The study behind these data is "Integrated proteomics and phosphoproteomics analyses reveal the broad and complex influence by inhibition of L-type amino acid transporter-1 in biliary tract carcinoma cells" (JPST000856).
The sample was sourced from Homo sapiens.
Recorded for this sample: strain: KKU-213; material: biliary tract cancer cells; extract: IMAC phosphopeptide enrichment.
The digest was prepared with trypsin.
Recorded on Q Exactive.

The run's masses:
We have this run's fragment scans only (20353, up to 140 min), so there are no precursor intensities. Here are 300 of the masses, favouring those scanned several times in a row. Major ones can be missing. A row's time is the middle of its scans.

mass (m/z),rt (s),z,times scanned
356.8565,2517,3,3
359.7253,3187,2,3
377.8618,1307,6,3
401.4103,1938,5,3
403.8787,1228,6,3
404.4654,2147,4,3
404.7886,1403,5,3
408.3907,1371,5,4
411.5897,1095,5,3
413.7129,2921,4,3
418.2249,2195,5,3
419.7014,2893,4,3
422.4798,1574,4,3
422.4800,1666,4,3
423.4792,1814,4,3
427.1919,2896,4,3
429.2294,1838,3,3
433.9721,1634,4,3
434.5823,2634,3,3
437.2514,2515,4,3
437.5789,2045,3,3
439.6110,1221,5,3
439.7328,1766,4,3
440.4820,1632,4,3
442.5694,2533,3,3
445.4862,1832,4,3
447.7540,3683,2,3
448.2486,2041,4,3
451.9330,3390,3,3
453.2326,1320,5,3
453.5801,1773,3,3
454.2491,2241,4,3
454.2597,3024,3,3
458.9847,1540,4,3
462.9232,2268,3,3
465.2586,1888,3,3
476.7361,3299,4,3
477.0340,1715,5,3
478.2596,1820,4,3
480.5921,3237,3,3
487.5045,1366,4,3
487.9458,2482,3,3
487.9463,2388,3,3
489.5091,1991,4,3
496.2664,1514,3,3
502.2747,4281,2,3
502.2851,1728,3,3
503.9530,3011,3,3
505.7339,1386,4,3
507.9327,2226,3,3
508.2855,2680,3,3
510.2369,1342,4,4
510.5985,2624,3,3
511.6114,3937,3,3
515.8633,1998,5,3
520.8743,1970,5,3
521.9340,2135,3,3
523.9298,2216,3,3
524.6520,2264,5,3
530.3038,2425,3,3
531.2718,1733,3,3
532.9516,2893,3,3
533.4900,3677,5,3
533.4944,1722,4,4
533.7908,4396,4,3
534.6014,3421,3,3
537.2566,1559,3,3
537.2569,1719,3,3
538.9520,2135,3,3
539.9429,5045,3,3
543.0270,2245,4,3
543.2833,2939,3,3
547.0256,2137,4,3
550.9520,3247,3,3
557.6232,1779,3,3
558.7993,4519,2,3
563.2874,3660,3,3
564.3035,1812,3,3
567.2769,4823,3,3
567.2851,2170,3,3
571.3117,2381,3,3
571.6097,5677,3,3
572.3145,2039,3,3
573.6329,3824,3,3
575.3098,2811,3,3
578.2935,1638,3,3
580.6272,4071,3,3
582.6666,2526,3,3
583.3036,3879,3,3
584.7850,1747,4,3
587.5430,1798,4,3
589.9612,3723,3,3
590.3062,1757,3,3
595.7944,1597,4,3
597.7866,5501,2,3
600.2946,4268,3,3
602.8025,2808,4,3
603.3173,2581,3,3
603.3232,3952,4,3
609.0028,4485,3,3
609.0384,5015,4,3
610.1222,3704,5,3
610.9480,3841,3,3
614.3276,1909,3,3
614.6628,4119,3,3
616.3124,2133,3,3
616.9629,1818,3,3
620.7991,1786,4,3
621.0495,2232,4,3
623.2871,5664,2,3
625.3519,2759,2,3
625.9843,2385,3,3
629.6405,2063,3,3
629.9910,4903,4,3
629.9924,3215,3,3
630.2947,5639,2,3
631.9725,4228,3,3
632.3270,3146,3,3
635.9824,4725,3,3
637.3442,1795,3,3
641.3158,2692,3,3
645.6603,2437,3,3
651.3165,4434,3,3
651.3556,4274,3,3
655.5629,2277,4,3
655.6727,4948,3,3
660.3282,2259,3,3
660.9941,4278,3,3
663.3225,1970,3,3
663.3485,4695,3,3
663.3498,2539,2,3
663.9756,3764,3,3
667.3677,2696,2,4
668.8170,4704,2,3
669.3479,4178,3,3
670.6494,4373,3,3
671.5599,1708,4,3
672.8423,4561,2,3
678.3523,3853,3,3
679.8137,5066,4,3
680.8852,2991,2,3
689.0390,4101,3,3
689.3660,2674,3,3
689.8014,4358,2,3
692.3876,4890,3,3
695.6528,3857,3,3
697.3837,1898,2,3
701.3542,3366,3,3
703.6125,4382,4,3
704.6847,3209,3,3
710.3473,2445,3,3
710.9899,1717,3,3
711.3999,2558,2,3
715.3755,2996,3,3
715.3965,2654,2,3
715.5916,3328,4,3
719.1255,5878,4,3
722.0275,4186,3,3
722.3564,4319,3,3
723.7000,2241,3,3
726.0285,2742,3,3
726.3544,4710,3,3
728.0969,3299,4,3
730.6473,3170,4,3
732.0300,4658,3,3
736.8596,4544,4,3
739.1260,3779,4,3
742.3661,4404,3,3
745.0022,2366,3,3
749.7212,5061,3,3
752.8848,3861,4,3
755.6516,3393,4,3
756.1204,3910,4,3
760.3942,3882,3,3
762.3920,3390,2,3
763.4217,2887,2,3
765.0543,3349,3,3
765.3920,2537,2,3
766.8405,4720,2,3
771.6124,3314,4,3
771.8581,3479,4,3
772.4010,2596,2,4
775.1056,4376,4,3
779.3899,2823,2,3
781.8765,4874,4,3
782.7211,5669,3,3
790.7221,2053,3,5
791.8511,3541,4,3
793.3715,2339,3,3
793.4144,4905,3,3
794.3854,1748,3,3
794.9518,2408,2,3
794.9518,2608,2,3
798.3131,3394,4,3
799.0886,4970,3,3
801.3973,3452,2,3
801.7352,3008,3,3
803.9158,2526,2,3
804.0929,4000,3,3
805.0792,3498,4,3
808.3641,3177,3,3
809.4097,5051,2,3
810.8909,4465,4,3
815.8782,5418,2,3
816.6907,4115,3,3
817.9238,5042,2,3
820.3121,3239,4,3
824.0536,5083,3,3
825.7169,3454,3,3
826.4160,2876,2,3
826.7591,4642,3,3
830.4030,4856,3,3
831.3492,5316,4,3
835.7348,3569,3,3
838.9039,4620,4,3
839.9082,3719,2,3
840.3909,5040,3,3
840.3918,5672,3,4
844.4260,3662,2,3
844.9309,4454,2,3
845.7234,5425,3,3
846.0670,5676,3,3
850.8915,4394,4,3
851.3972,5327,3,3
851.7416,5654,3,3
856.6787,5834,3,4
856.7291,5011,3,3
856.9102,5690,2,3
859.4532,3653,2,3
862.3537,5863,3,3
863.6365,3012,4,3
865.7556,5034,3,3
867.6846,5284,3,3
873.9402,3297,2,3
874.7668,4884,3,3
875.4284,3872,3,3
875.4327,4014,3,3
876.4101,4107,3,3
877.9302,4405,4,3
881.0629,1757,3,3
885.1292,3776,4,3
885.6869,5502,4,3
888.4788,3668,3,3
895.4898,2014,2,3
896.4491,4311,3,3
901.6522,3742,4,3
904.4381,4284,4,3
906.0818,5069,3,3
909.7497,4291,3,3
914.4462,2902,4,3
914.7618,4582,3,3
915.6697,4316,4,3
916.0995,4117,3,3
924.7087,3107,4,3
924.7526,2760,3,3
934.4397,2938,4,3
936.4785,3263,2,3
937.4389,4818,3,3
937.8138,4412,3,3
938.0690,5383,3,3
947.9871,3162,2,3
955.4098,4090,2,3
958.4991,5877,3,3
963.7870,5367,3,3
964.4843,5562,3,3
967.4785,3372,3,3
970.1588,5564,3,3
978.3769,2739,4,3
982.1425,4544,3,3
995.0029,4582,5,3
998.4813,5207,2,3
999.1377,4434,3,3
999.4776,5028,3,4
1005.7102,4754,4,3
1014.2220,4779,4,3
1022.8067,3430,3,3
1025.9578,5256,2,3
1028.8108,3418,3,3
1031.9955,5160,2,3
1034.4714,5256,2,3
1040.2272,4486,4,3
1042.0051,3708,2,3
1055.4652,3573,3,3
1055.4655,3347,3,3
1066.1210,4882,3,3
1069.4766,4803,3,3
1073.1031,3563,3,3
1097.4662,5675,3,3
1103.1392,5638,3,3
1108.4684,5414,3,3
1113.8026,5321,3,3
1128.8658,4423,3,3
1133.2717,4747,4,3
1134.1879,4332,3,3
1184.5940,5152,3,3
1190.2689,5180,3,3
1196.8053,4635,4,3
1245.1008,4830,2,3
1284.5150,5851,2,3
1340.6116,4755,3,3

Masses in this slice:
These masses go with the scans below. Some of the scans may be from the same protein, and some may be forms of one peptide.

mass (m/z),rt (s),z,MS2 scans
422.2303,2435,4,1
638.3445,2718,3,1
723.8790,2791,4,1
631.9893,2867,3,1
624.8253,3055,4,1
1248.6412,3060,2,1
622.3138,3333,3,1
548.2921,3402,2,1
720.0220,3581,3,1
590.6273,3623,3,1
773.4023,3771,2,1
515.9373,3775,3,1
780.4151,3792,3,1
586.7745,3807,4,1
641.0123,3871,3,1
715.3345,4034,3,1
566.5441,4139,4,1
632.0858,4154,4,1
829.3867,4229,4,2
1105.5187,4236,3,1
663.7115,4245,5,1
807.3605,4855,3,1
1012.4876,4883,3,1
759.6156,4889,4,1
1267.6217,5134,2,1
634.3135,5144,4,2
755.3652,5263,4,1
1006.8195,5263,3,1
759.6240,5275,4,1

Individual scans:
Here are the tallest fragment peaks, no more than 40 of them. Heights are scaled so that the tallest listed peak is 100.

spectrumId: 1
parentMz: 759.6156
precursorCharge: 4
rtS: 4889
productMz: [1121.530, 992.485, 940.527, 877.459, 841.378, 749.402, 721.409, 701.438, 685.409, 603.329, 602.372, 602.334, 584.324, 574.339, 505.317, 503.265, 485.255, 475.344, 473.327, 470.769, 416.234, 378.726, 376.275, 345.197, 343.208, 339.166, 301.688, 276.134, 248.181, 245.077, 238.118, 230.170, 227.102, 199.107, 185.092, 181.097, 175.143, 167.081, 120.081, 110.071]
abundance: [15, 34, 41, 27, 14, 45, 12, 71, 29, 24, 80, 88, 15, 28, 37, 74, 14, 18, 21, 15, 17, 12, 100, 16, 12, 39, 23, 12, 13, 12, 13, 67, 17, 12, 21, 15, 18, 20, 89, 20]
ID: [+229.1629]-DASVFQDESNM[+15.9949]SVLDIPSAT[+79.9663]PEK[+229.1629] selected as M+1 [near certain, 99%]
Source protein: Transcription initiation factor TFIID subunit 1 (TAF1, P21675)
Peak labels: Imm-F (120.081), internal PS-H2O (167.081), internal PS (185.092), internal PE-CO (199.107), internal PE (227.102), whole tag (230.170), internal DE (245.077), internal FQ (276.134), y3++ (301.688), y4-H3PO4++ (343.208), b1 (345.197), y1 (376.275), y5-H3PO4++ (378.726), b2 (416.234), y7-H3PO4++ (470.769), b3-H2O (485.255), b3 (503.265), y2 (505.317), a4 (574.339), b4-H2O (584.324), b4 (602.334), y3 (602.372), y4-H3PO4 (685.409), a5 (721.409), b5 (749.402), b6 (877.459), y7-H3PO4 (940.527), b7 (992.485), b8 (1121.530)

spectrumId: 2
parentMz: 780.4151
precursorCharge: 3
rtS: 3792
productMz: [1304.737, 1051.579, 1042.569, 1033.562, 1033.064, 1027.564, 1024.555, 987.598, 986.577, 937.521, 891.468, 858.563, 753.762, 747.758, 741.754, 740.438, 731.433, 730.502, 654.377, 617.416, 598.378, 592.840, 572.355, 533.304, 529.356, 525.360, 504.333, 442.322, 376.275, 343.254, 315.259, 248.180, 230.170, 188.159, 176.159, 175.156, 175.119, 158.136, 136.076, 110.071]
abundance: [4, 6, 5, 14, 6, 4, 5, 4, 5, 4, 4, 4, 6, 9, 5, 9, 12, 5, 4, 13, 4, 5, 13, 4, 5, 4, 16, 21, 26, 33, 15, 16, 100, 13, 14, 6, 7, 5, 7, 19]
ID: [+229.1629]-LVSS[+79.9663]QEQDREQLIQK[+229.1629] [very likely, 95%]
Source protein: RB1-inducible coiled-coil protein 1 (RB1CC1, Q8TDY2)
Peak labels: whole tag (230.170), a1 (315.259), b1 (343.254), y1 (376.275), b2 (442.322), y2 (504.333), b3 (529.356), y7++ (572.355), b4-H3PO4 (598.378), y3 (617.416), y4 (730.502), prec-H3PO4+++ (747.758), y5 (858.563), y6 (987.598)

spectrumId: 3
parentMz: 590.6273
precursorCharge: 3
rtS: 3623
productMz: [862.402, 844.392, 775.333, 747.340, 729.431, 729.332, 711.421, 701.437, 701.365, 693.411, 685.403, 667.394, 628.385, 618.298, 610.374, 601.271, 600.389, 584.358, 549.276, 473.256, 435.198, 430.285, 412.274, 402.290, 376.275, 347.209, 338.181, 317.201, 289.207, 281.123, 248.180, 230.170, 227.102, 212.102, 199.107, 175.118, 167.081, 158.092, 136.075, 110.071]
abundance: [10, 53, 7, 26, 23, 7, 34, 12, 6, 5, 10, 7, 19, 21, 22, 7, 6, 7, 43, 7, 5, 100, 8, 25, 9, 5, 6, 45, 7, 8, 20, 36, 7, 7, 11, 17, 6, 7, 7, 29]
ID: [+229.1629]-SLPTTVPES[+79.9663]PNYR [near certain, 99%]
Source protein: La-related protein 1 (LARP1, Q6PKG0)
Peak labels: Imm-Y (136.075), y1-NH3 (158.092), y1 (175.118), internal PT (199.107), internal PN (212.102), internal PE (227.102), whole tag (230.170), a1 (289.207), b1 (317.201), y2 (338.181), a2 (402.290), b2-H2O (412.274), b2 (430.285), y3-NH3 (435.198), y4 (549.276), a4 (600.389), b4-H2O (610.374), y5-H3PO4 (618.298), b4 (628.385), a5 (701.437), b5-H2O (711.421), b5 (729.431), y6-H3PO4 (747.340), y7-H3PO4 (844.392)

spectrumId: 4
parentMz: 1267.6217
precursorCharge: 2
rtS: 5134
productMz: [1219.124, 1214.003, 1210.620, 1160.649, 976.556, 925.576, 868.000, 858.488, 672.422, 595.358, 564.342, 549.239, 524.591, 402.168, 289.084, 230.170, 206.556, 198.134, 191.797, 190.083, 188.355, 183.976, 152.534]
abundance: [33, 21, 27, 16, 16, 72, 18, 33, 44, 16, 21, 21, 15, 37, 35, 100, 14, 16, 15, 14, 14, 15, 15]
ID: [+42.0106]-MDLFGDLPEPERS[+79.9663]PRPAAGK[+229.1629] [very likely, 90%]
Source protein: Integrin-linked kinase-associated serine/threonine phosphatase 2C (ILKAP, Q9H0C8)
Peak labels: whole tag (230.170), b2 (289.084), b3 (402.168), b4 (549.239), y5 (672.422), y14-H3PO4++ (858.488), y7 (925.576)

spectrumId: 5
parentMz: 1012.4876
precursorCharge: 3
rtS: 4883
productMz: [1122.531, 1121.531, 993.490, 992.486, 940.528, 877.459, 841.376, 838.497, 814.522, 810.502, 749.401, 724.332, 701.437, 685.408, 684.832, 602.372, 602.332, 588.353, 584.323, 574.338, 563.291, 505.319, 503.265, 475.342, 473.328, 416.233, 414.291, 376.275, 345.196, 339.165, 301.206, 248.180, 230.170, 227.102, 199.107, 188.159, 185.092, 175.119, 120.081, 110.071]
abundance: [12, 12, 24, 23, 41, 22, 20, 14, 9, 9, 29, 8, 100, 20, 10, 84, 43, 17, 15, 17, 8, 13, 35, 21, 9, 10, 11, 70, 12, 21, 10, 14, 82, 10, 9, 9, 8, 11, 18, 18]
ID: [+229.1629]-DASVFQDESNM[+15.9949]SVLDIPSAT[+79.9663]PEK[+229.1629] selected as M+1 [very likely, 95%]
Source protein: Transcription initiation factor TFIID subunit 1 (TAF1, P21675)
Peak labels: Imm-F (120.081), internal PS (185.092), internal PE-CO (199.107), internal PE (227.102), whole tag (230.170), b1 (345.196), y1 (376.275), b2 (416.233), b3 (503.265), y2 (505.319), a4 (574.338), b4-H2O (584.323), b4 (602.332), y3 (602.372), y4-H3PO4 (685.408), b5 (749.401), b6 (877.459), y7-H3PO4 (940.528), b7 (992.486), b7 13C (993.490), b8 (1121.531), b8 13C (1122.531)

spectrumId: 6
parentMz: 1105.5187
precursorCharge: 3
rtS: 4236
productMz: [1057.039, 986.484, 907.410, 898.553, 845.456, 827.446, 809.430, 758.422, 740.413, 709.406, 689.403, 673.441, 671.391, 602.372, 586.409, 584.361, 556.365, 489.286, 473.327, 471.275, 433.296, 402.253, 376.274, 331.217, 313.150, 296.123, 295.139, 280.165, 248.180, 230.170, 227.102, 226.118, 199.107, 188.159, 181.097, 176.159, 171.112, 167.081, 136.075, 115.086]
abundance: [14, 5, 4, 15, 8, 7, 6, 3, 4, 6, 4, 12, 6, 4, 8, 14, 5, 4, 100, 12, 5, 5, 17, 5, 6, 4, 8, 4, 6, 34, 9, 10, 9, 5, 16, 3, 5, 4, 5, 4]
ID: [+229.1629]-TASISSS[+79.9663]PSEGTPTVGSYGC[+57.0215]T[+79.9663]PQSLPK[+229.1629] [long shot, 20%]; alternatively [+229.1629]-TASISSS[+79.9663]PSEGT[+79.9663]PTVGSYGC[+57.0215]TPQSLPK[+229.1629] [long shot, 15%]; alternatively [+229.1629]-TASISS[+79.9663]SPSEGTPTVGSYGC[+57.0215]T[+79.9663]PQSLPK[+229.1629] [long shot, 5%]; alternatively [+229.1629]-TASISS[+79.9663]SPSEGT[+79.9663]PTVGSYGC[+57.0215]TPQSLPK[+229.1629] [long shot, 5%]
The doubt is over which residue is modified.
Source protein: La-related protein 1 (LARP1, Q6PKG0), if the peptide is right
Peak labels under the best match: Imm-Y (136.075), internal TP-CO (171.112), internal TP-H2O (181.097), internal TP (199.107), internal PQ (226.118), whole tag (230.170), internal PQS-H2O (295.139), internal PQS (313.150), b1 (331.217), y1 (376.274), b2 (402.253), b3-H2O (471.275), y2 (473.327), b3 (489.286), b4-H2O (584.361), y3 (586.409), b4 (602.372), b5-H2O (671.391), y4 (673.441), b5 (689.403), b6-H2O (758.422), b7-H3PO4 (845.456), y6 (898.553)

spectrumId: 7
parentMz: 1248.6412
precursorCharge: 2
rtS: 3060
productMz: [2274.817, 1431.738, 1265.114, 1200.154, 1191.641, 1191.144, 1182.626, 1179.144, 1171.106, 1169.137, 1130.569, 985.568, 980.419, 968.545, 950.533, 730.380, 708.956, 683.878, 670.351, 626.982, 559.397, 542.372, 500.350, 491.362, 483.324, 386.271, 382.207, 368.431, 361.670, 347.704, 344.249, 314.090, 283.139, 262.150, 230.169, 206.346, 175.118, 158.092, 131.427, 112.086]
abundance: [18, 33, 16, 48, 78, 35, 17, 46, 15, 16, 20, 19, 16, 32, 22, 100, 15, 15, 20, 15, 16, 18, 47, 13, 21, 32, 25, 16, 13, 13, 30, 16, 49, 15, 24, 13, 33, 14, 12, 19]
ID: [+229.1629]-RRSIQDLT[+79.9663]VTGTEPGQVSSR [long shot, 35%]; alternatively [+229.1629]-RRSIQDLTVTGT[+79.9663]EPGQVSSR [long shot, 25%]; alternatively [+229.1629]-RRSIQDLTVT[+79.9663]GTEPGQVSSR [long shot, 25%]
The doubt is over which residue is modified.
Source protein: Mitogen-activated protein kinase kinase kinase 7 (MAP3K7, O43318)
Peak labels under the best match: Imm-R-NH3 (112.086), y1-NH3 (158.092), y1 (175.118), whole tag (230.169), y2 (262.150), internal PGQ (283.139), internal PGQV (382.207), b1 (386.271), b2 (542.372), y7 (730.380), b6-NH3 (968.545), b6 (985.568)

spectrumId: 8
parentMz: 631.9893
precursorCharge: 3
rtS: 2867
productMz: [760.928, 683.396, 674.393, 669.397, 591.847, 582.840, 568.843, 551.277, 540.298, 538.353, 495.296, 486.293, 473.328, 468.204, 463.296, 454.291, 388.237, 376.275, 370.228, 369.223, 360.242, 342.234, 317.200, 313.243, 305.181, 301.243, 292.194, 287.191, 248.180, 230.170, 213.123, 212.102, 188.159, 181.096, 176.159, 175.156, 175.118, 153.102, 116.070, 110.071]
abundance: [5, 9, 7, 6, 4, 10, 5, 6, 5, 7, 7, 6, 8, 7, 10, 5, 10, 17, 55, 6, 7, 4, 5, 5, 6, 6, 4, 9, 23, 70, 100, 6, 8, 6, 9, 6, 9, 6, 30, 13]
ID: [+229.1629]-GT[+79.9663]PM[+15.9949]K[+229.1629]PNTQATPP [toss-up, 60%]; alternatively [+229.1629]-GTPM[+15.9949]K[+229.1629]PNTQAT[+79.9663]PP [long shot, 30%]; alternatively [+229.1629]-GTPM[+15.9949]K[+229.1629]PNT[+79.9663]QATPP [long shot, 5%]
The doubt is over which residue is modified.
Source protein: Intercellular adhesion molecule 1 (ICAM1, P05362)
Peak labels under the best match: y1 (116.070), internal PN (212.102), y2 (213.123), whole tag (230.170), b1 (287.191), b2-H3PO4 (370.228), b2 (468.204), b5-H3PO4++ (486.293)

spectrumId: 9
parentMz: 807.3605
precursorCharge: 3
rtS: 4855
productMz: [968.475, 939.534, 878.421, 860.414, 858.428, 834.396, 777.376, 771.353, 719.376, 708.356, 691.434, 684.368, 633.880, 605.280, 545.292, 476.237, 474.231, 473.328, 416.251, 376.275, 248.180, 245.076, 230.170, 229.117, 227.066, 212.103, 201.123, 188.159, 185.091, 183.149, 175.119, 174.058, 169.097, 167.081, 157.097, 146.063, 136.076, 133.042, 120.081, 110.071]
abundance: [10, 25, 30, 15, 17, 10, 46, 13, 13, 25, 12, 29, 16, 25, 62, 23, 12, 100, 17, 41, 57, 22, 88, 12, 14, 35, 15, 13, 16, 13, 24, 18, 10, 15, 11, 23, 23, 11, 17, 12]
ID: no peptide assigned

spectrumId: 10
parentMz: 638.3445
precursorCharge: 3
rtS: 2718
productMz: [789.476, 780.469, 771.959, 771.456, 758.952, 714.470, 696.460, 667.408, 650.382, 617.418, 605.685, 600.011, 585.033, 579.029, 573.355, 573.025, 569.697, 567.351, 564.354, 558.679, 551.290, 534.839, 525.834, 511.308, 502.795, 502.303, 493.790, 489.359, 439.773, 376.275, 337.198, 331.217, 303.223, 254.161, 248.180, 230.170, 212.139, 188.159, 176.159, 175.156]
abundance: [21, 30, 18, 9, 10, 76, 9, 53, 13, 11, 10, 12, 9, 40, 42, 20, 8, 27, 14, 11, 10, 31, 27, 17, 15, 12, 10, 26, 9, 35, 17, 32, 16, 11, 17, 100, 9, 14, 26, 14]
ID: [+229.1629]-TPRT[+79.9663]PRT[+79.9663]PQLK[+229.1629] [very likely, 95%]
Source protein: La-related protein 1 (LARP1, Q6PKG0)
Peak labels: whole tag (230.170), a1 (303.223), b1 (331.217), y1 (376.275), y2 (489.359), y7-H3PO4++ (525.834), b7-H3PO4++ (551.290), prec-H3PO4+++ (605.685), y3 (617.418), b4-H3PO4 (667.408), y4-H2O (696.460), y4 (714.470)

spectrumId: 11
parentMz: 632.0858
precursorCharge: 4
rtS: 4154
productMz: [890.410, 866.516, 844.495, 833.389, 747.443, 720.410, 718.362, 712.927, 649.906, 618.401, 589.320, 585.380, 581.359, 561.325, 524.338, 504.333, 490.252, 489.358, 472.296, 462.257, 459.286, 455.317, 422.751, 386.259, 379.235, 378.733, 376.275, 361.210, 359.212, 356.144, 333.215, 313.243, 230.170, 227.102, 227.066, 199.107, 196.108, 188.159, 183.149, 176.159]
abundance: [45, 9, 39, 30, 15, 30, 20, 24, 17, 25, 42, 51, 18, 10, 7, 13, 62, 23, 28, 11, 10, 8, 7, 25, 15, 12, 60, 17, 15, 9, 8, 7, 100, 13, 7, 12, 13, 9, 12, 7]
ID: [+229.1629]-MEVEDGLGS[+79.9663]PK[+229.1629]PEEIK[+229.1629] [near certain, 99%]
Source protein: Mediator of RNA polymerase II transcription subunit 13-like (MED13L, Q71F56)
Peak labels: internal PE-CO (199.107), internal PE (227.102), whole tag (230.170), a1 (333.215), internal PEE (356.144), b1 (361.210), y1 (376.275), y5++ (422.751), internal PK[+229.1629] (455.317), a2 (462.257), y2 (489.358), b2 (490.252), a3 (561.325), b3 (589.320), y3 (618.401), y7++ (649.906), y9-H3PO4++ (712.927), b4 (718.362), y4 (747.443), b5 (833.389), y5 (844.495), b6 (890.410)

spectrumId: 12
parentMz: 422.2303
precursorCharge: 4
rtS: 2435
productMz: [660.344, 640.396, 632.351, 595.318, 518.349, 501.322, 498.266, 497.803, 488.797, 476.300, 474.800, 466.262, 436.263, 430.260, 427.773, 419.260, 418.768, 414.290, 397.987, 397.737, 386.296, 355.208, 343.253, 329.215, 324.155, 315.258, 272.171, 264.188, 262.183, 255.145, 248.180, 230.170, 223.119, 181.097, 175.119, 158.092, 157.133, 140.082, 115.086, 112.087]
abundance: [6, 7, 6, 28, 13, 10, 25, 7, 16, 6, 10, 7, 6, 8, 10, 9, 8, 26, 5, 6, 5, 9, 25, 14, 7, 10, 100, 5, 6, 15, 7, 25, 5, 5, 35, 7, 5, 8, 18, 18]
ID: [+229.1629]-LASRPT[+79.9663]RPPEPR [near certain, 99%]
Source protein: La-related protein 1 (LARP1, Q6PKG0)
Peak labels: Imm-R-NH3 (112.087), y1-NH3 (158.092), y1 (175.119), whole tag (230.170), y2-NH3 (255.145), y2 (272.171), a1 (315.258), internal PPE (324.155), b4++ (329.215), b1 (343.253), a2 (386.296), prec-H3PO4++++ (397.737), prec-H3PO4++++ 13C (397.987), b2 (414.290), b6-H3PO4++ (419.260), y8-H3PO4++ (466.262), y4 (498.266), b3 (501.322), y5 (595.318), b4-NH3 (640.396)

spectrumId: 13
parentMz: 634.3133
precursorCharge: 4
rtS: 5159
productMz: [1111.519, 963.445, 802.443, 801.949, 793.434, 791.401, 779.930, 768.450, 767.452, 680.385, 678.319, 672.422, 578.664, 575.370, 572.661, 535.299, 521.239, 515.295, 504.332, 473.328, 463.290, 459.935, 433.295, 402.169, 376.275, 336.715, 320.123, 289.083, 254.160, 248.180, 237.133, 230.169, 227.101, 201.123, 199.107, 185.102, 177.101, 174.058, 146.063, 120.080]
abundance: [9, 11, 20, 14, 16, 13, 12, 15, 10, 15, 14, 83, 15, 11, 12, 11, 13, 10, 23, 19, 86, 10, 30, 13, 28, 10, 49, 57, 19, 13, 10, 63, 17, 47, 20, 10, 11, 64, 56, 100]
The same neutral mass as scan 4, in a different charge state and at about the same time. Shared peaks include scan 4's b2, b3 and y5.
ID: [+42.0106]-MDLFGDLPEPERS[+79.9663]PRPAAGK[+229.1629] [near certain, 99%]
Source protein: Integrin-linked kinase-associated serine/threonine phosphatase 2C (ILKAP, Q9H0C8)
Peak labels: Imm-F (120.080), a1 (146.063), b1 (174.058), internal PE-CO (199.107), internal PE (227.101), whole tag (230.169), internal PR (254.160), b2 (289.083), internal FGD (320.123), y5++ (336.715), y1 (376.275), b3 (402.169), y2 (433.295), y7++ (463.290), y3 (504.332), y4 (575.370), y5 (672.422), y13-H3PO4++ (801.949)

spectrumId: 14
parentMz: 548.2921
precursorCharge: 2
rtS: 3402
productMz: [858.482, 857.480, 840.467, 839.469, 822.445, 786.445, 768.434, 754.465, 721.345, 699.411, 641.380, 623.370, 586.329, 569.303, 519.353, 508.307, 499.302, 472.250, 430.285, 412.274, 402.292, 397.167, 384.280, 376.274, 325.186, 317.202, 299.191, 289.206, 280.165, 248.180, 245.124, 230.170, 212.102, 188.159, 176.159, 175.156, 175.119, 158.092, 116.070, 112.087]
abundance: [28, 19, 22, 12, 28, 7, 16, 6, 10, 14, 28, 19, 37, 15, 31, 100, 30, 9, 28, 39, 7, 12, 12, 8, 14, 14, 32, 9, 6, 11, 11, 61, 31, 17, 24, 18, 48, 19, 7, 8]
ID: [+229.1629]-S[+79.9663]LPNLSR [near certain, 99%]
Source protein: SLAIN motif-containing protein 2 (SLAIN2, Q9P270)
Peak labels: Imm-R-NH3 (112.087), y1-NH3 (158.092), y1 (175.119), whole tag (230.170), y2-NH3 (245.124), internal LPN (325.186), b1 (397.167), b2-H3PO4 (412.274), y4-NH3 (472.250), prec-H3PO4++ (499.302), y5-NH3 (569.303), y5 (586.329), b4-H3PO4 (623.370), y6 (699.411), b4 (721.345)

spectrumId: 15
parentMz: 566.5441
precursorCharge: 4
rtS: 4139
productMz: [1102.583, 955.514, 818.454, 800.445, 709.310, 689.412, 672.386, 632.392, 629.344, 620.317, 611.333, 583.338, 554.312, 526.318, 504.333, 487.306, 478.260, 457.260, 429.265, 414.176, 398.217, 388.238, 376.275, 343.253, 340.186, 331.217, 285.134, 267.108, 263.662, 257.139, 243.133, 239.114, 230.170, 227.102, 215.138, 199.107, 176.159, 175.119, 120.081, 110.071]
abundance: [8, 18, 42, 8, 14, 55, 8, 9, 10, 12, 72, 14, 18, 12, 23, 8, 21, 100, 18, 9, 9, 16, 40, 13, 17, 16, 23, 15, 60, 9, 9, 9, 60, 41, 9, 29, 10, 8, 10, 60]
ID: [+229.1629]-TGS[+79.9663]PGPELLFHEGQQK[+229.1629] [near certain, 99%]
Source protein: Zinc finger MYM-type protein 3 (ZMYM3, Q14202)
Peak labels: Imm-H (110.071), Imm-F (120.081), internal PE-CO (199.107), internal EL-CO (215.138), internal PE (227.102), whole tag (230.170), internal HE-CO (239.114), internal EL (243.133), internal FH-CO (257.139), internal HE (267.108), internal FH (285.134), b1 (331.217), internal PEL (340.186), y1 (376.275), b2 (388.238), internal LFH (398.217), internal FHE (414.176), b3-H3PO4 (457.260), y6++ (478.260), y2-NH3 (487.306), y2 (504.333), b4-H3PO4 (554.312), b5-H3PO4 (611.333), y3 (632.392), y4-NH3 (672.386), y4 (689.412), b5 (709.310), y5-H2O (800.445), y5 (818.454), y6 (955.514), y7 (1102.583)

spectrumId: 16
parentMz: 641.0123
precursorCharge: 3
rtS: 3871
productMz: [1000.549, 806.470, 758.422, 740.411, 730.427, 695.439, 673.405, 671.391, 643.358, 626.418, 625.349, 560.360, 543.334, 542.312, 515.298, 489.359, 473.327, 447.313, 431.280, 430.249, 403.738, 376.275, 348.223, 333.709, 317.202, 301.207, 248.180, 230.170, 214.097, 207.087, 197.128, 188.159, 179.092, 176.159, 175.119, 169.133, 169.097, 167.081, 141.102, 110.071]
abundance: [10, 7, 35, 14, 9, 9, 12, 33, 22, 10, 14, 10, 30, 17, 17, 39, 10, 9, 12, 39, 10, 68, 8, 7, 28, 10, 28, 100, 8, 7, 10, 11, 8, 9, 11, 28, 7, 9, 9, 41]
ID: [+229.1629]-AELQSLEQS[+79.9663]HLK[+229.1629] [near certain, 99%]
Source protein: RB1-inducible coiled-coil protein 1 (RB1CC1, Q8TDY2)
Peak labels: Imm-H (110.071), whole tag (230.170), b1 (301.207), y4-H3PO4++ (348.223), y1 (376.275), b2 (430.249), y2 (489.359), b3 (543.334), y3 (626.418), b4 (671.391), y4-H3PO4 (695.439), a5 (730.427), b5-H2O (740.411), b5 (758.422), b7 (1000.549)

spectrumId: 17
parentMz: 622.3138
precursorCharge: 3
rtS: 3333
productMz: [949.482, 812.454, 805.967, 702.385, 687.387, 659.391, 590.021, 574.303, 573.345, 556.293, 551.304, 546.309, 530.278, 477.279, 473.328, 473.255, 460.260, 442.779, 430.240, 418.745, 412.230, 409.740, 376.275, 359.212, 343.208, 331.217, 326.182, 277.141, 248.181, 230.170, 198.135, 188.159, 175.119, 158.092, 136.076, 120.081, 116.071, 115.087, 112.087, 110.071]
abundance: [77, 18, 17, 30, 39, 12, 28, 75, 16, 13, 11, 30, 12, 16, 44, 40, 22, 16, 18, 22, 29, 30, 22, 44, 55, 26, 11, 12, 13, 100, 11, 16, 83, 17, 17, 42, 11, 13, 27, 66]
ID: [+229.1629]-ENTLFDIHRS[+79.9663]PAR [near certain, 99%]
Source protein: ATPase family AAA domain-containing protein 2B (ATAD2B, Q9ULI0)
Peak labels: Imm-H (110.071), Imm-R-NH3 (112.087), Imm-F (120.081), y1-NH3 (158.092), y1 (175.119), whole tag (230.170), y3-NH3 (326.182), a1 (331.217), y3 (343.208), b1 (359.212), y7-H3PO4++ (409.740), y4-H3PO4 (412.230), b2 (473.255), a3 (546.309), b3-H2O (556.293), b3 (574.303), a4 (659.391), b4 (687.387), b6 (949.482)

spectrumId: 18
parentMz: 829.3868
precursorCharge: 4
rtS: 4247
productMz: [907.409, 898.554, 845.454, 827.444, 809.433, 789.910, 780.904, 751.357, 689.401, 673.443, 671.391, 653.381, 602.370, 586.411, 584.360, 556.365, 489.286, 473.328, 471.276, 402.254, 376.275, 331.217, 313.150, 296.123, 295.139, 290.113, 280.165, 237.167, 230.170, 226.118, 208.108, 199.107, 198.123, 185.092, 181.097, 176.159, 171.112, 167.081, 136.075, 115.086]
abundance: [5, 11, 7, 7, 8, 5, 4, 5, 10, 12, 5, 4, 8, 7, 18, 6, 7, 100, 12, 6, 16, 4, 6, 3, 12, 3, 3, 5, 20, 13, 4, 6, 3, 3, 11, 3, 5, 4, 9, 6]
ID: [+229.1629]-TASISSS[+79.9663]PSEGT[+79.9663]PTVGSYGC[+57.0215]TPQSLPK[+229.1629] [long shot, 20%]; alternatively [+229.1629]-TASISSS[+79.9663]PSEGTPTVGSYGC[+57.0215]T[+79.9663]PQSLPK[+229.1629] [long shot, 15%]; alternatively [+229.1629]-TASISS[+79.9663]SPSEGT[+79.9663]PTVGSYGC[+57.0215]TPQSLPK[+229.1629] [long shot, 10%]; alternatively [+229.1629]-TASISS[+79.9663]SPSEGTPTVGSYGC[+57.0215]T[+79.9663]PQSLPK[+229.1629] [long shot, 5%]
The doubt is over which residue is modified.
Source protein: La-related protein 1 (LARP1, Q6PKG0), if the peptide is right
Peak labels under the best match: Imm-Y (136.075), internal PS-H2O (167.081), internal PT-CO (171.112), internal PT-H2O (181.097), internal PS (185.092), internal PQ-CO (198.123), internal PT (199.107), internal PQ (226.118), whole tag (230.170), y2++ (237.167), internal PQS-H2O (295.139), internal PQS (313.150), b1 (331.217), y1 (376.275), b2 (402.254), b3-H2O (471.276), y2 (473.328), b3 (489.286), b4-H2O (584.360), y3 (586.411), b4 (602.370), b5-H2O (671.391), y4 (673.443), b5 (689.401), b7-H3PO4 (845.454), y6 (898.554)

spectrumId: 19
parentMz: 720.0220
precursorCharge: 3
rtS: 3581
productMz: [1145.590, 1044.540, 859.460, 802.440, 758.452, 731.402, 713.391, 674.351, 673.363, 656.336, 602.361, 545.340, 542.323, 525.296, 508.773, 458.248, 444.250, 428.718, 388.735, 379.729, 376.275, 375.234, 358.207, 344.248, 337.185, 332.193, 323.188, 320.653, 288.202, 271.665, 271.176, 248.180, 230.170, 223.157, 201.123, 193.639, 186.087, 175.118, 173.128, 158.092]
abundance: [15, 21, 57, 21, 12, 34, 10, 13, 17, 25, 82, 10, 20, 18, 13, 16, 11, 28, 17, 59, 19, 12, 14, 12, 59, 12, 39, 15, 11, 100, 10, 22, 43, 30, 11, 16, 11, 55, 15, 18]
ID: [+229.1629]-RSS[+79.9663]MIETGQGAEGGLSLR [likely, 80%]; alternatively [+229.1629]-RS[+79.9663]SMIETGQGAEGGLSLR [long shot, 15%]
The doubt is over which residue is modified.
Source protein: Regulator of G-protein signaling 3 (RGS3, P49796)
Peak labels under the best match: y1-NH3 (158.092), internal LS-CO (173.128), y1 (175.118), internal GQ (186.087), b1++ (193.639), internal LS (201.123), whole tag (230.170), y2-NH3 (271.176), b3-H3PO4++ (271.665), y2 (288.202), b3++ (320.653), b4-H3PO4++ (337.185), y3-NH3 (358.207), y3 (375.234), b6-H3PO4++ (458.248), b7-H3PO4++ (508.773), b3-H3PO4 (542.323), y5 (545.340), y6 (602.361), b4-H3PO4 (673.363), y7-H2O (713.391), y7 (731.402), y8 (802.440), y9 (859.460), y11 (1044.540), y12 (1145.590)

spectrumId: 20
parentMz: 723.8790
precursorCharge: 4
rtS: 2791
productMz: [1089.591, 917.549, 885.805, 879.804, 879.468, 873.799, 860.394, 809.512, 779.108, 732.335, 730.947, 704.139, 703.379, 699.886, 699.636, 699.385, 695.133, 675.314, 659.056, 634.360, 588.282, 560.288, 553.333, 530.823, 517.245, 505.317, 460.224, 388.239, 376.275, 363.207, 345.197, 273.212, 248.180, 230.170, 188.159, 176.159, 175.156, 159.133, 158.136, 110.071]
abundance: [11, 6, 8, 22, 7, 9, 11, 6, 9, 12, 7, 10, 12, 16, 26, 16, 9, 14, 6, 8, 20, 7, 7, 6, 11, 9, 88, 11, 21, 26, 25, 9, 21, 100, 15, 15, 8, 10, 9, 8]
ID: unidentified

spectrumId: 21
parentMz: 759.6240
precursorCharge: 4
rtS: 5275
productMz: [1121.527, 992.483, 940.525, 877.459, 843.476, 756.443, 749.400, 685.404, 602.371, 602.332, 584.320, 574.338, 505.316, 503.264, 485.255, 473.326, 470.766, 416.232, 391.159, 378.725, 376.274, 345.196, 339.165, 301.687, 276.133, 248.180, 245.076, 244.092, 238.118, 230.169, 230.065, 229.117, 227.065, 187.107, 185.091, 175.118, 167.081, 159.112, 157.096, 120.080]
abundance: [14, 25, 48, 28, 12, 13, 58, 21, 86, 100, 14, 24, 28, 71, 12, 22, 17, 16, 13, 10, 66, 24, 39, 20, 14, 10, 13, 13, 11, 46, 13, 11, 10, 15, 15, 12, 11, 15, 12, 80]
ID: [+229.1629]-DASVFQDESNM[+15.9949]SVLDIPSAT[+79.9663]PEK[+229.1629] selected as M+1 [near certain, 99%]
Source protein: Transcription initiation factor TFIID subunit 1 (TAF1, P21675)
Peak labels: Imm-F (120.080), internal PS-CO (157.096), internal SV-CO (159.112), internal PS-H2O (167.081), internal PS (185.091), internal SV (187.107), internal DE-H2O (227.065), internal LD (229.117), whole tag (230.169), internal QD (244.092), internal DE (245.076), internal FQ (276.133), y3++ (301.687), b1 (345.196), y1 (376.274), y5-H3PO4++ (378.725), internal FQD (391.159), b2 (416.232), y7-H3PO4++ (470.766), b3-H2O (485.255), b3 (503.264), y2 (505.316), a4 (574.338), b4-H2O (584.320), b4 (602.332), y3 (602.371), y4-H3PO4 (685.404), b5 (749.400), y5-H3PO4 (756.443), y6-H3PO4 (843.476), b6 (877.459), y7-H3PO4 (940.525), b7 (992.483), b8 (1121.527)

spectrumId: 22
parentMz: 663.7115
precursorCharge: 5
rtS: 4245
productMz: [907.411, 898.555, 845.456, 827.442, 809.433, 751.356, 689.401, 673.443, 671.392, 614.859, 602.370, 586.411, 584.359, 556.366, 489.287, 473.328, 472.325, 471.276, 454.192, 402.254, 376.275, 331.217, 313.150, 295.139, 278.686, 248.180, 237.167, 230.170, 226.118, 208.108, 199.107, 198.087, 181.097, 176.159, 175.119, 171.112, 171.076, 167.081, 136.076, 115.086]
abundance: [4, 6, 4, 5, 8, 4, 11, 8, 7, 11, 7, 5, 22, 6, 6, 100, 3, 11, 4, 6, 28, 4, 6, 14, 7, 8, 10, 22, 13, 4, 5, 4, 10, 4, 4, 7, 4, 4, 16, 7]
ID: [+229.1629]-TASISSS[+79.9663]PSEGT[+79.9663]PTVGSYGC[+57.0215]TPQSLPK[+229.1629] [long shot, 20%]; alternatively [+229.1629]-TASISSS[+79.9663]PSEGTPTVGSYGC[+57.0215]T[+79.9663]PQSLPK[+229.1629] [long shot, 15%]; alternatively [+229.1629]-TASISS[+79.9663]SPSEGT[+79.9663]PTVGSYGC[+57.0215]TPQSLPK[+229.1629] [long shot, 5%]; alternatively [+229.1629]-TASISS[+79.9663]SPSEGTPTVGSYGC[+57.0215]T[+79.9663]PQSLPK[+229.1629] [long shot, 5%]
The doubt is over which residue is modified.
Source protein: La-related protein 1 (LARP1, Q6PKG0), if the peptide is right
Peak labels under the best match: Imm-Y (136.076), internal PT-CO (171.112), internal PT-H2O (181.097), internal PT (199.107), internal PQ (226.118), whole tag (230.170), y2++ (237.167), internal PQS-H2O (295.139), internal PQS (313.150), b1 (331.217), y1 (376.275), b2 (402.254), b3-H2O (471.276), y2 (473.328), b3 (489.287), b4-H2O (584.359), y3 (586.411), b4 (602.370), b5-H2O (671.392), y4 (673.443), b5 (689.401), b7-H3PO4 (845.456), y6 (898.555)

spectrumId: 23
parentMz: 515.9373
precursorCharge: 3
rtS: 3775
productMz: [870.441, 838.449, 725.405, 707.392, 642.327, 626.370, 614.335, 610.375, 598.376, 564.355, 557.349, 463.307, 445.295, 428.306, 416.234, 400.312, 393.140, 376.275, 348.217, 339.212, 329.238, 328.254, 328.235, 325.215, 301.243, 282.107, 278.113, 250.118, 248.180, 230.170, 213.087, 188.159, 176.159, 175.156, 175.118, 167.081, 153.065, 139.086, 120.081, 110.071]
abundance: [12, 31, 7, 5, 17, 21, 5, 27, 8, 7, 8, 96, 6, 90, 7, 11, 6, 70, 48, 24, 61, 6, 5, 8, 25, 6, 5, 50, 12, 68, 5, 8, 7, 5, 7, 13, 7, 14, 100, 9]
ID: [+229.1629]-VVES[+79.9663]PDFSK[+229.1629] [near certain, 99%]
Source protein: SEC23-interacting protein (SEC23IP, Q9Y6Y8)
Peak labels: Imm-F (120.081), internal PD (213.087), whole tag (230.170), a1 (301.243), b1 (329.238), y1 (376.275), a2 (400.312), b2 (428.306), y2-H2O (445.295), y2 (463.307), b3 (557.349), y3 (610.375), b4-H3PO4 (626.370), y4-H2O (707.392), y4 (725.405), b6-H3PO4 (838.449)

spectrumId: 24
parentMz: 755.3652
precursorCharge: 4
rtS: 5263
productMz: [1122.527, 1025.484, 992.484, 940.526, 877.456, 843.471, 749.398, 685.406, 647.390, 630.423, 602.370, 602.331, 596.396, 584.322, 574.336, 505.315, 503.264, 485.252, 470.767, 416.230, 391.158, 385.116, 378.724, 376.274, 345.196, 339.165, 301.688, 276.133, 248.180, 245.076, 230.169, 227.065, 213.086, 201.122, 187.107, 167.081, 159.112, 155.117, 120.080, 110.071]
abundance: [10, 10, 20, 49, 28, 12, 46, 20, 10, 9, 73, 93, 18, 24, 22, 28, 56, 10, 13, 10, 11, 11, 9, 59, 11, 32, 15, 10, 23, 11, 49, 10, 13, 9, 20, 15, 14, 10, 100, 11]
ID: [+229.1629]-DASVFQDESNMSVLDIPSAT[+79.9663]PEK[+229.1629] [near certain, 98%]
Source protein: Transcription initiation factor TFIID subunit 1 (TAF1, P21675)
Peak labels: Imm-F (120.080), internal SV-CO (159.112), internal SV (187.107), internal DE-H2O (227.065), whole tag (230.169), internal DE (245.076), internal FQ (276.133), y3++ (301.688), b1 (345.196), y1 (376.274), y5-H3PO4++ (378.724), internal FQD (391.158), b2 (416.230), y7-H3PO4++ (470.767), b3-H2O (485.252), b3 (503.264), y2 (505.315), a4 (574.336), b4-H2O (584.322), b4 (602.331), y3 (602.370), y4-H3PO4 (685.406), b5 (749.398), y6-H3PO4 (843.471), b6 (877.456), y7-H3PO4 (940.526), b7 (992.484)

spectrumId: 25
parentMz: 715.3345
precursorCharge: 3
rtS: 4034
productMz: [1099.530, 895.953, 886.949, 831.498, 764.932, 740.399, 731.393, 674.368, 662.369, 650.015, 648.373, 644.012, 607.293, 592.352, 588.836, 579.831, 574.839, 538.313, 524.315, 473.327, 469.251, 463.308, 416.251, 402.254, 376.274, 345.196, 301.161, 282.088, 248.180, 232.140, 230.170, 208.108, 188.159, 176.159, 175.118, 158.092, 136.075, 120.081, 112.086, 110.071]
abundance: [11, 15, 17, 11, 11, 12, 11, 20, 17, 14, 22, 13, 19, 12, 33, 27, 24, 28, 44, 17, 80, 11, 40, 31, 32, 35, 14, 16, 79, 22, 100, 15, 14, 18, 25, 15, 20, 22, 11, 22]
ID: [+229.1629]-DK[+229.1629]EPFTFSS[+79.9663]PAS[+79.9663]GR [likely, 80%]; alternatively [+229.1629]-DK[+229.1629]EPFTFS[+79.9663]SPAS[+79.9663]GR [long shot, 15%]
The doubt is over which residue is modified.
Source protein: Transcription initiation factor TFIID subunit 2 (TAF2, Q6P1X5)
Peak labels under the best match: Imm-R-NH3 (112.086), Imm-F (120.081), y1-NH3 (158.092), y1 (175.118), whole tag (230.170), y2 (232.140), y3-H3PO4 (301.161), b1 (345.196), b3++ (416.251), y5-H3PO4 (469.251), b5++ (538.313), b6-H2O++ (579.831), b6++ (588.836), b7++ (662.369), b9-H3PO4++ (740.399), b3 (831.498)

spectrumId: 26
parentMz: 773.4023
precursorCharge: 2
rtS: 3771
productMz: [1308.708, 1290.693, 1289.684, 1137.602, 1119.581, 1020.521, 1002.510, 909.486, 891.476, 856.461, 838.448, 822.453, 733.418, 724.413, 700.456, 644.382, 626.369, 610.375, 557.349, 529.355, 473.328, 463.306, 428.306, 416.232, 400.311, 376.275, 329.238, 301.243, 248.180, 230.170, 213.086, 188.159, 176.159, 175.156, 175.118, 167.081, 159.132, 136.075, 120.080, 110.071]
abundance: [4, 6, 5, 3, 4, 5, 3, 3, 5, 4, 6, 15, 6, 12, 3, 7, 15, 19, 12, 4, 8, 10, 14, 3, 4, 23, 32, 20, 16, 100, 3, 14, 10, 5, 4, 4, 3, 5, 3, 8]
Same neutral mass as scan 23, in a different charge state and at about the same time. Shared peaks include that scan's b1, b2, b3, y1, y2 and y3.
ID: [+229.1629]-VVES[+79.9663]PDFSK[+229.1629] [near certain, 99%]
Source protein: SEC23-interacting protein (SEC23IP, Q9Y6Y8)
Peak labels: Imm-F (120.080), internal PD (213.086), whole tag (230.170), a1 (301.243), b1 (329.238), y1 (376.275), a2 (400.311), b2 (428.306), y2 (463.306), a3 (529.355), b3 (557.349), y3 (610.375), b4-H3PO4 (626.369), prec-H3PO4++ (724.413), y5 (822.453), b6-H3PO4 (838.448), y6-H3PO4 (891.476), y7-H3PO4 (1020.521), y8-H3PO4 (1119.581)

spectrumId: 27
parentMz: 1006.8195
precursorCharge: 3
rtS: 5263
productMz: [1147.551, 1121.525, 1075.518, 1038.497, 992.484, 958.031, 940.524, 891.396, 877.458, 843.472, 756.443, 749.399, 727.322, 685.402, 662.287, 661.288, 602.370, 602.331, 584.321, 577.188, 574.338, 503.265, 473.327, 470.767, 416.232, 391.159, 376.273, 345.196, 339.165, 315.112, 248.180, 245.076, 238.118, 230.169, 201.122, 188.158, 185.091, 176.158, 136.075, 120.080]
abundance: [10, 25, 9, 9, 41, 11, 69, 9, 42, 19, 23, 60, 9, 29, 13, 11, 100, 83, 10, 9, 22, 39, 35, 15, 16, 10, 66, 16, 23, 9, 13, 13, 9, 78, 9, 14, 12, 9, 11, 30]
The same neutral mass as scan 24, in a different charge state and at about the same time. The peaks in common include scan 24's b2, b3, b4, b5, b6, b7, y1 and y3.
ID: [+229.1629]-DASVFQDESNMSVLDIPSAT[+79.9663]PEK[+229.1629] [near certain, 99%]
Source protein: Transcription initiation factor TFIID subunit 1 (TAF1, P21675)
Peak labels: Imm-F (120.080), internal PS (185.091), whole tag (230.169), internal DE (245.076), b1 (345.196), y1 (376.273), internal FQD (391.159), b2 (416.232), y7-H3PO4++ (470.767), b3 (503.265), a4 (574.338), b4-H2O (584.321), b4 (602.331), y3 (602.370), y4-H3PO4 (685.402), b5 (749.399), y5-H3PO4 (756.443), y6-H3PO4 (843.472), b6 (877.458), y7-H3PO4 (940.524), b7 (992.484), y7 (1038.497), b8 (1121.525)

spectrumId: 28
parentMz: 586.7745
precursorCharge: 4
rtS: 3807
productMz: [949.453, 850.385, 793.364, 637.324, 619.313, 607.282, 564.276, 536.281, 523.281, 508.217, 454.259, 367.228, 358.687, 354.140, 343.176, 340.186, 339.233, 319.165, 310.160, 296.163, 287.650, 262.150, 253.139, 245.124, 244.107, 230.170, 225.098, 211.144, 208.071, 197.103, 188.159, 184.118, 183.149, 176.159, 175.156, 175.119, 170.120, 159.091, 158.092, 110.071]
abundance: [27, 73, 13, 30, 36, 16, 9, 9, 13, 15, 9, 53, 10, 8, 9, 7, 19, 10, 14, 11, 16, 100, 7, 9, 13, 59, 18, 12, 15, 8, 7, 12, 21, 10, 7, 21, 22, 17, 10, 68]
ID: [+229.1629]-HSS[+79.9663]NPPLESHVGWVMDSR [very likely, 95%]
Source protein: La-related protein 1 (LARP1, Q6PKG0)
Peak labels: Imm-H (110.071), y1-NH3 (158.092), Imm-W (159.091), y1 (175.119), internal PL-CO (183.149), b1++ (184.118), internal SH-CO (197.103), internal PL (211.144), internal SH (225.098), whole tag (230.170), internal GW (244.107), y2-NH3 (245.124), y2 (262.150), b4-H3PO4++ (319.165), a1 (339.233), internal PLE (340.186), internal VGW (343.176), internal ESH (354.140), b1 (367.228), b2 (454.259), y4 (508.217), b3-H3PO4 (523.281), internal PLESH (564.276), y5 (607.282), b4-H3PO4 (637.324), y6 (793.364), y7 (850.385), y8 (949.453)

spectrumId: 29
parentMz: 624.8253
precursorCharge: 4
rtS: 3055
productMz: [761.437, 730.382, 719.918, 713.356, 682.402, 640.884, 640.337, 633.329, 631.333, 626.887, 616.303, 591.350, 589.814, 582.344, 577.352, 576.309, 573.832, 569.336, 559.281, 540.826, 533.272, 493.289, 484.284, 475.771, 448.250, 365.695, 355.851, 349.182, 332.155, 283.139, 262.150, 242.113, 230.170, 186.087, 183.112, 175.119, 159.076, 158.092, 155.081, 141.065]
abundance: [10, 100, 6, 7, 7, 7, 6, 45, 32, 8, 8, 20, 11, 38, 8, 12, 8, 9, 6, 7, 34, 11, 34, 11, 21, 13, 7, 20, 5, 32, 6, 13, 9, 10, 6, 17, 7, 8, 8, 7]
ID: [+229.1629]-RRS[+79.9663]IQDLTVTGTEPGQVSSR [near certain, 99%]
Source protein: Mitogen-activated protein kinase kinase kinase 7 (MAP3K7, O43318)
Peak labels: internal TG-H2O (141.065), internal PG (155.081), y1-NH3 (158.092), internal TG (159.076), y1 (175.119), internal GQ (186.087), whole tag (230.170), y2 (262.150), internal PGQ (283.139), y3-NH3 (332.155), y3 (349.182), b6+++ (355.851), y7++ (365.695), y4 (448.250), b6-H3PO4++ (484.284), b6++ (533.272), b7-H3PO4++ (540.826), y5-NH3 (559.281), y5 (576.309), b7++ (589.814), b8-H3PO4++ (591.350), y6-NH3 (616.303), b8-H2O++ (631.333), y6 (633.329), b8++ (640.337), b9-H3PO4++ (640.884), y7-NH3 (713.356), b11-H3PO4++ (719.918), y7 (730.382)

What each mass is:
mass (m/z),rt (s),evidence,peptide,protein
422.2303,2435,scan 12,[+229.1629]-LASRPT[+79.9663]RPPEPR,LARP1
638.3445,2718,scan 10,[+229.1629]-TPRT[+79.9663]PRT[+79.9663]PQLK[+229.1629],LARP1
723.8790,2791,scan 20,no label,-
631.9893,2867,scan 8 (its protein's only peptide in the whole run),[+229.1629]-GT[+79.9663]PM[+15.9949]K[+229.1629]PNTQATPP (site uncertain),ICAM1 (rests on one peptide)
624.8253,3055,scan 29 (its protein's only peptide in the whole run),[+229.1629]-RRS[+79.9663]IQDLTVTGTEPGQVSSR,MAP3K7 (rests on one peptide)
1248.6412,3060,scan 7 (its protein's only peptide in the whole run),[+229.1629]-RRSIQDLT[+79.9663]VTGTEPGQVSSR (site uncertain),MAP3K7 (rests on one peptide)
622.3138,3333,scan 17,[+229.1629]-ENTLFDIHRS[+79.9663]PAR,ATAD2B
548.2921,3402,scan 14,[+229.1629]-S[+79.9663]LPNLSR,SLAIN2
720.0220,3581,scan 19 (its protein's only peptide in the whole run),[+229.1629]-RSS[+79.9663]MIETGQGAEGGLSLR (site uncertain),RGS3 (rests on one peptide)
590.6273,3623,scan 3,[+229.1629]-SLPTTVPES[+79.9663]PNYR,LARP1
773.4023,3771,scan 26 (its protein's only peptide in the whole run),[+229.1629]-VVES[+79.9663]PDFSK[+229.1629],SEC23IP (rests on one peptide)
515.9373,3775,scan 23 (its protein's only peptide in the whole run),[+229.1629]-VVES[+79.9663]PDFSK[+229.1629],SEC23IP (rests on one peptide)
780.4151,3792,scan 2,[+229.1629]-LVSS[+79.9663]QEQDREQLIQK[+229.1629],RB1CC1
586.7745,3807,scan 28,[+229.1629]-HSS[+79.9663]NPPLESHVGWVMDSR,LARP1
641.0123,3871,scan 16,[+229.1629]-AELQSLEQS[+79.9663]HLK[+229.1629],RB1CC1
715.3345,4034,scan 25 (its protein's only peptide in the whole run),[+229.1629]-DK[+229.1629]EPFTFSS[+79.9663]PAS[+79.9663]GR (site uncertain),TAF2 (rests on one peptide)
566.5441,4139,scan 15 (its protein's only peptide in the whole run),[+229.1629]-TGS[+79.9663]PGPELLFHEGQQK[+229.1629],ZMYM3 (rests on one peptide)
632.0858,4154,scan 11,[+229.1629]-MEVEDGLGS[+79.9663]PK[+229.1629]PEEIK[+229.1629],MED13L
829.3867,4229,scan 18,[+229.1629]-TASISSS[+79.9663]PSEGT[+79.9663]PTVGSYGC[+57.0215]TPQSLPK[+229.1629] (only a guess),"LARP1, if the peptide is right"
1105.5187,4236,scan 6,[+229.1629]-TASISSS[+79.9663]PSEGTPTVGSYGC[+57.0215]T[+79.9663]PQSLPK[+229.1629] (only a guess),"LARP1, if the peptide is right"
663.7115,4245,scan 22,[+229.1629]-TASISSS[+79.9663]PSEGT[+79.9663]PTVGSYGC[+57.0215]TPQSLPK[+229.1629] (only a guess),"LARP1, if the peptide is right"
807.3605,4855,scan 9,no label,-
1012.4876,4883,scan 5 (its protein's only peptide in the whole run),[+229.1629]-DASVFQDESNM[+15.9949]SVLDIPSAT[+79.9663]PEK[+229.1629] selected as M+1,TAF1 (rests on one peptide)
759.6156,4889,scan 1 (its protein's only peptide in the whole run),[+229.1629]-DASVFQDESNM[+15.9949]SVLDIPSAT[+79.9663]PEK[+229.1629] selected as M+1,TAF1 (rests on one peptide)
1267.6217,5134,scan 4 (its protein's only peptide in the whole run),[+42.0106]-MDLFGDLPEPERS[+79.9663]PRPAAGK[+229.1629],ILKAP (rests on one peptide)
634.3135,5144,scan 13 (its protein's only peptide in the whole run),[+42.0106]-MDLFGDLPEPERS[+79.9663]PRPAAGK[+229.1629],ILKAP (rests on one peptide)
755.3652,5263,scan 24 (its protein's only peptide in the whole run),[+229.1629]-DASVFQDESNMSVLDIPSAT[+79.9663]PEK[+229.1629],TAF1 (rests on one peptide)
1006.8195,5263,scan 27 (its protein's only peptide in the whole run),[+229.1629]-DASVFQDESNMSVLDIPSAT[+79.9663]PEK[+229.1629],TAF1 (rests on one peptide)
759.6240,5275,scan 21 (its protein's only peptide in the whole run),[+229.1629]-DASVFQDESNM[+15.9949]SVLDIPSAT[+79.9663]PEK[+229.1629] selected as M+1,TAF1 (rests on one peptide)

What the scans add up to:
- Scans 2 and 16: 2 peptides of RB1-inducible coiled-coil protein 1 (RB1CC1, Q8TDY2). These scans cover residues 978-989 and 1219-1233 of its 1594 residues.
- Scans 3, 10, 12 and 28: 4 peptides of La-related protein 1 (LARP1, Q6PKG0). These scans cover residues 268-279, 766-778, 782-792 and 822-839 of its 1096 residues. Scans 6, 18 and 22 may belong here too.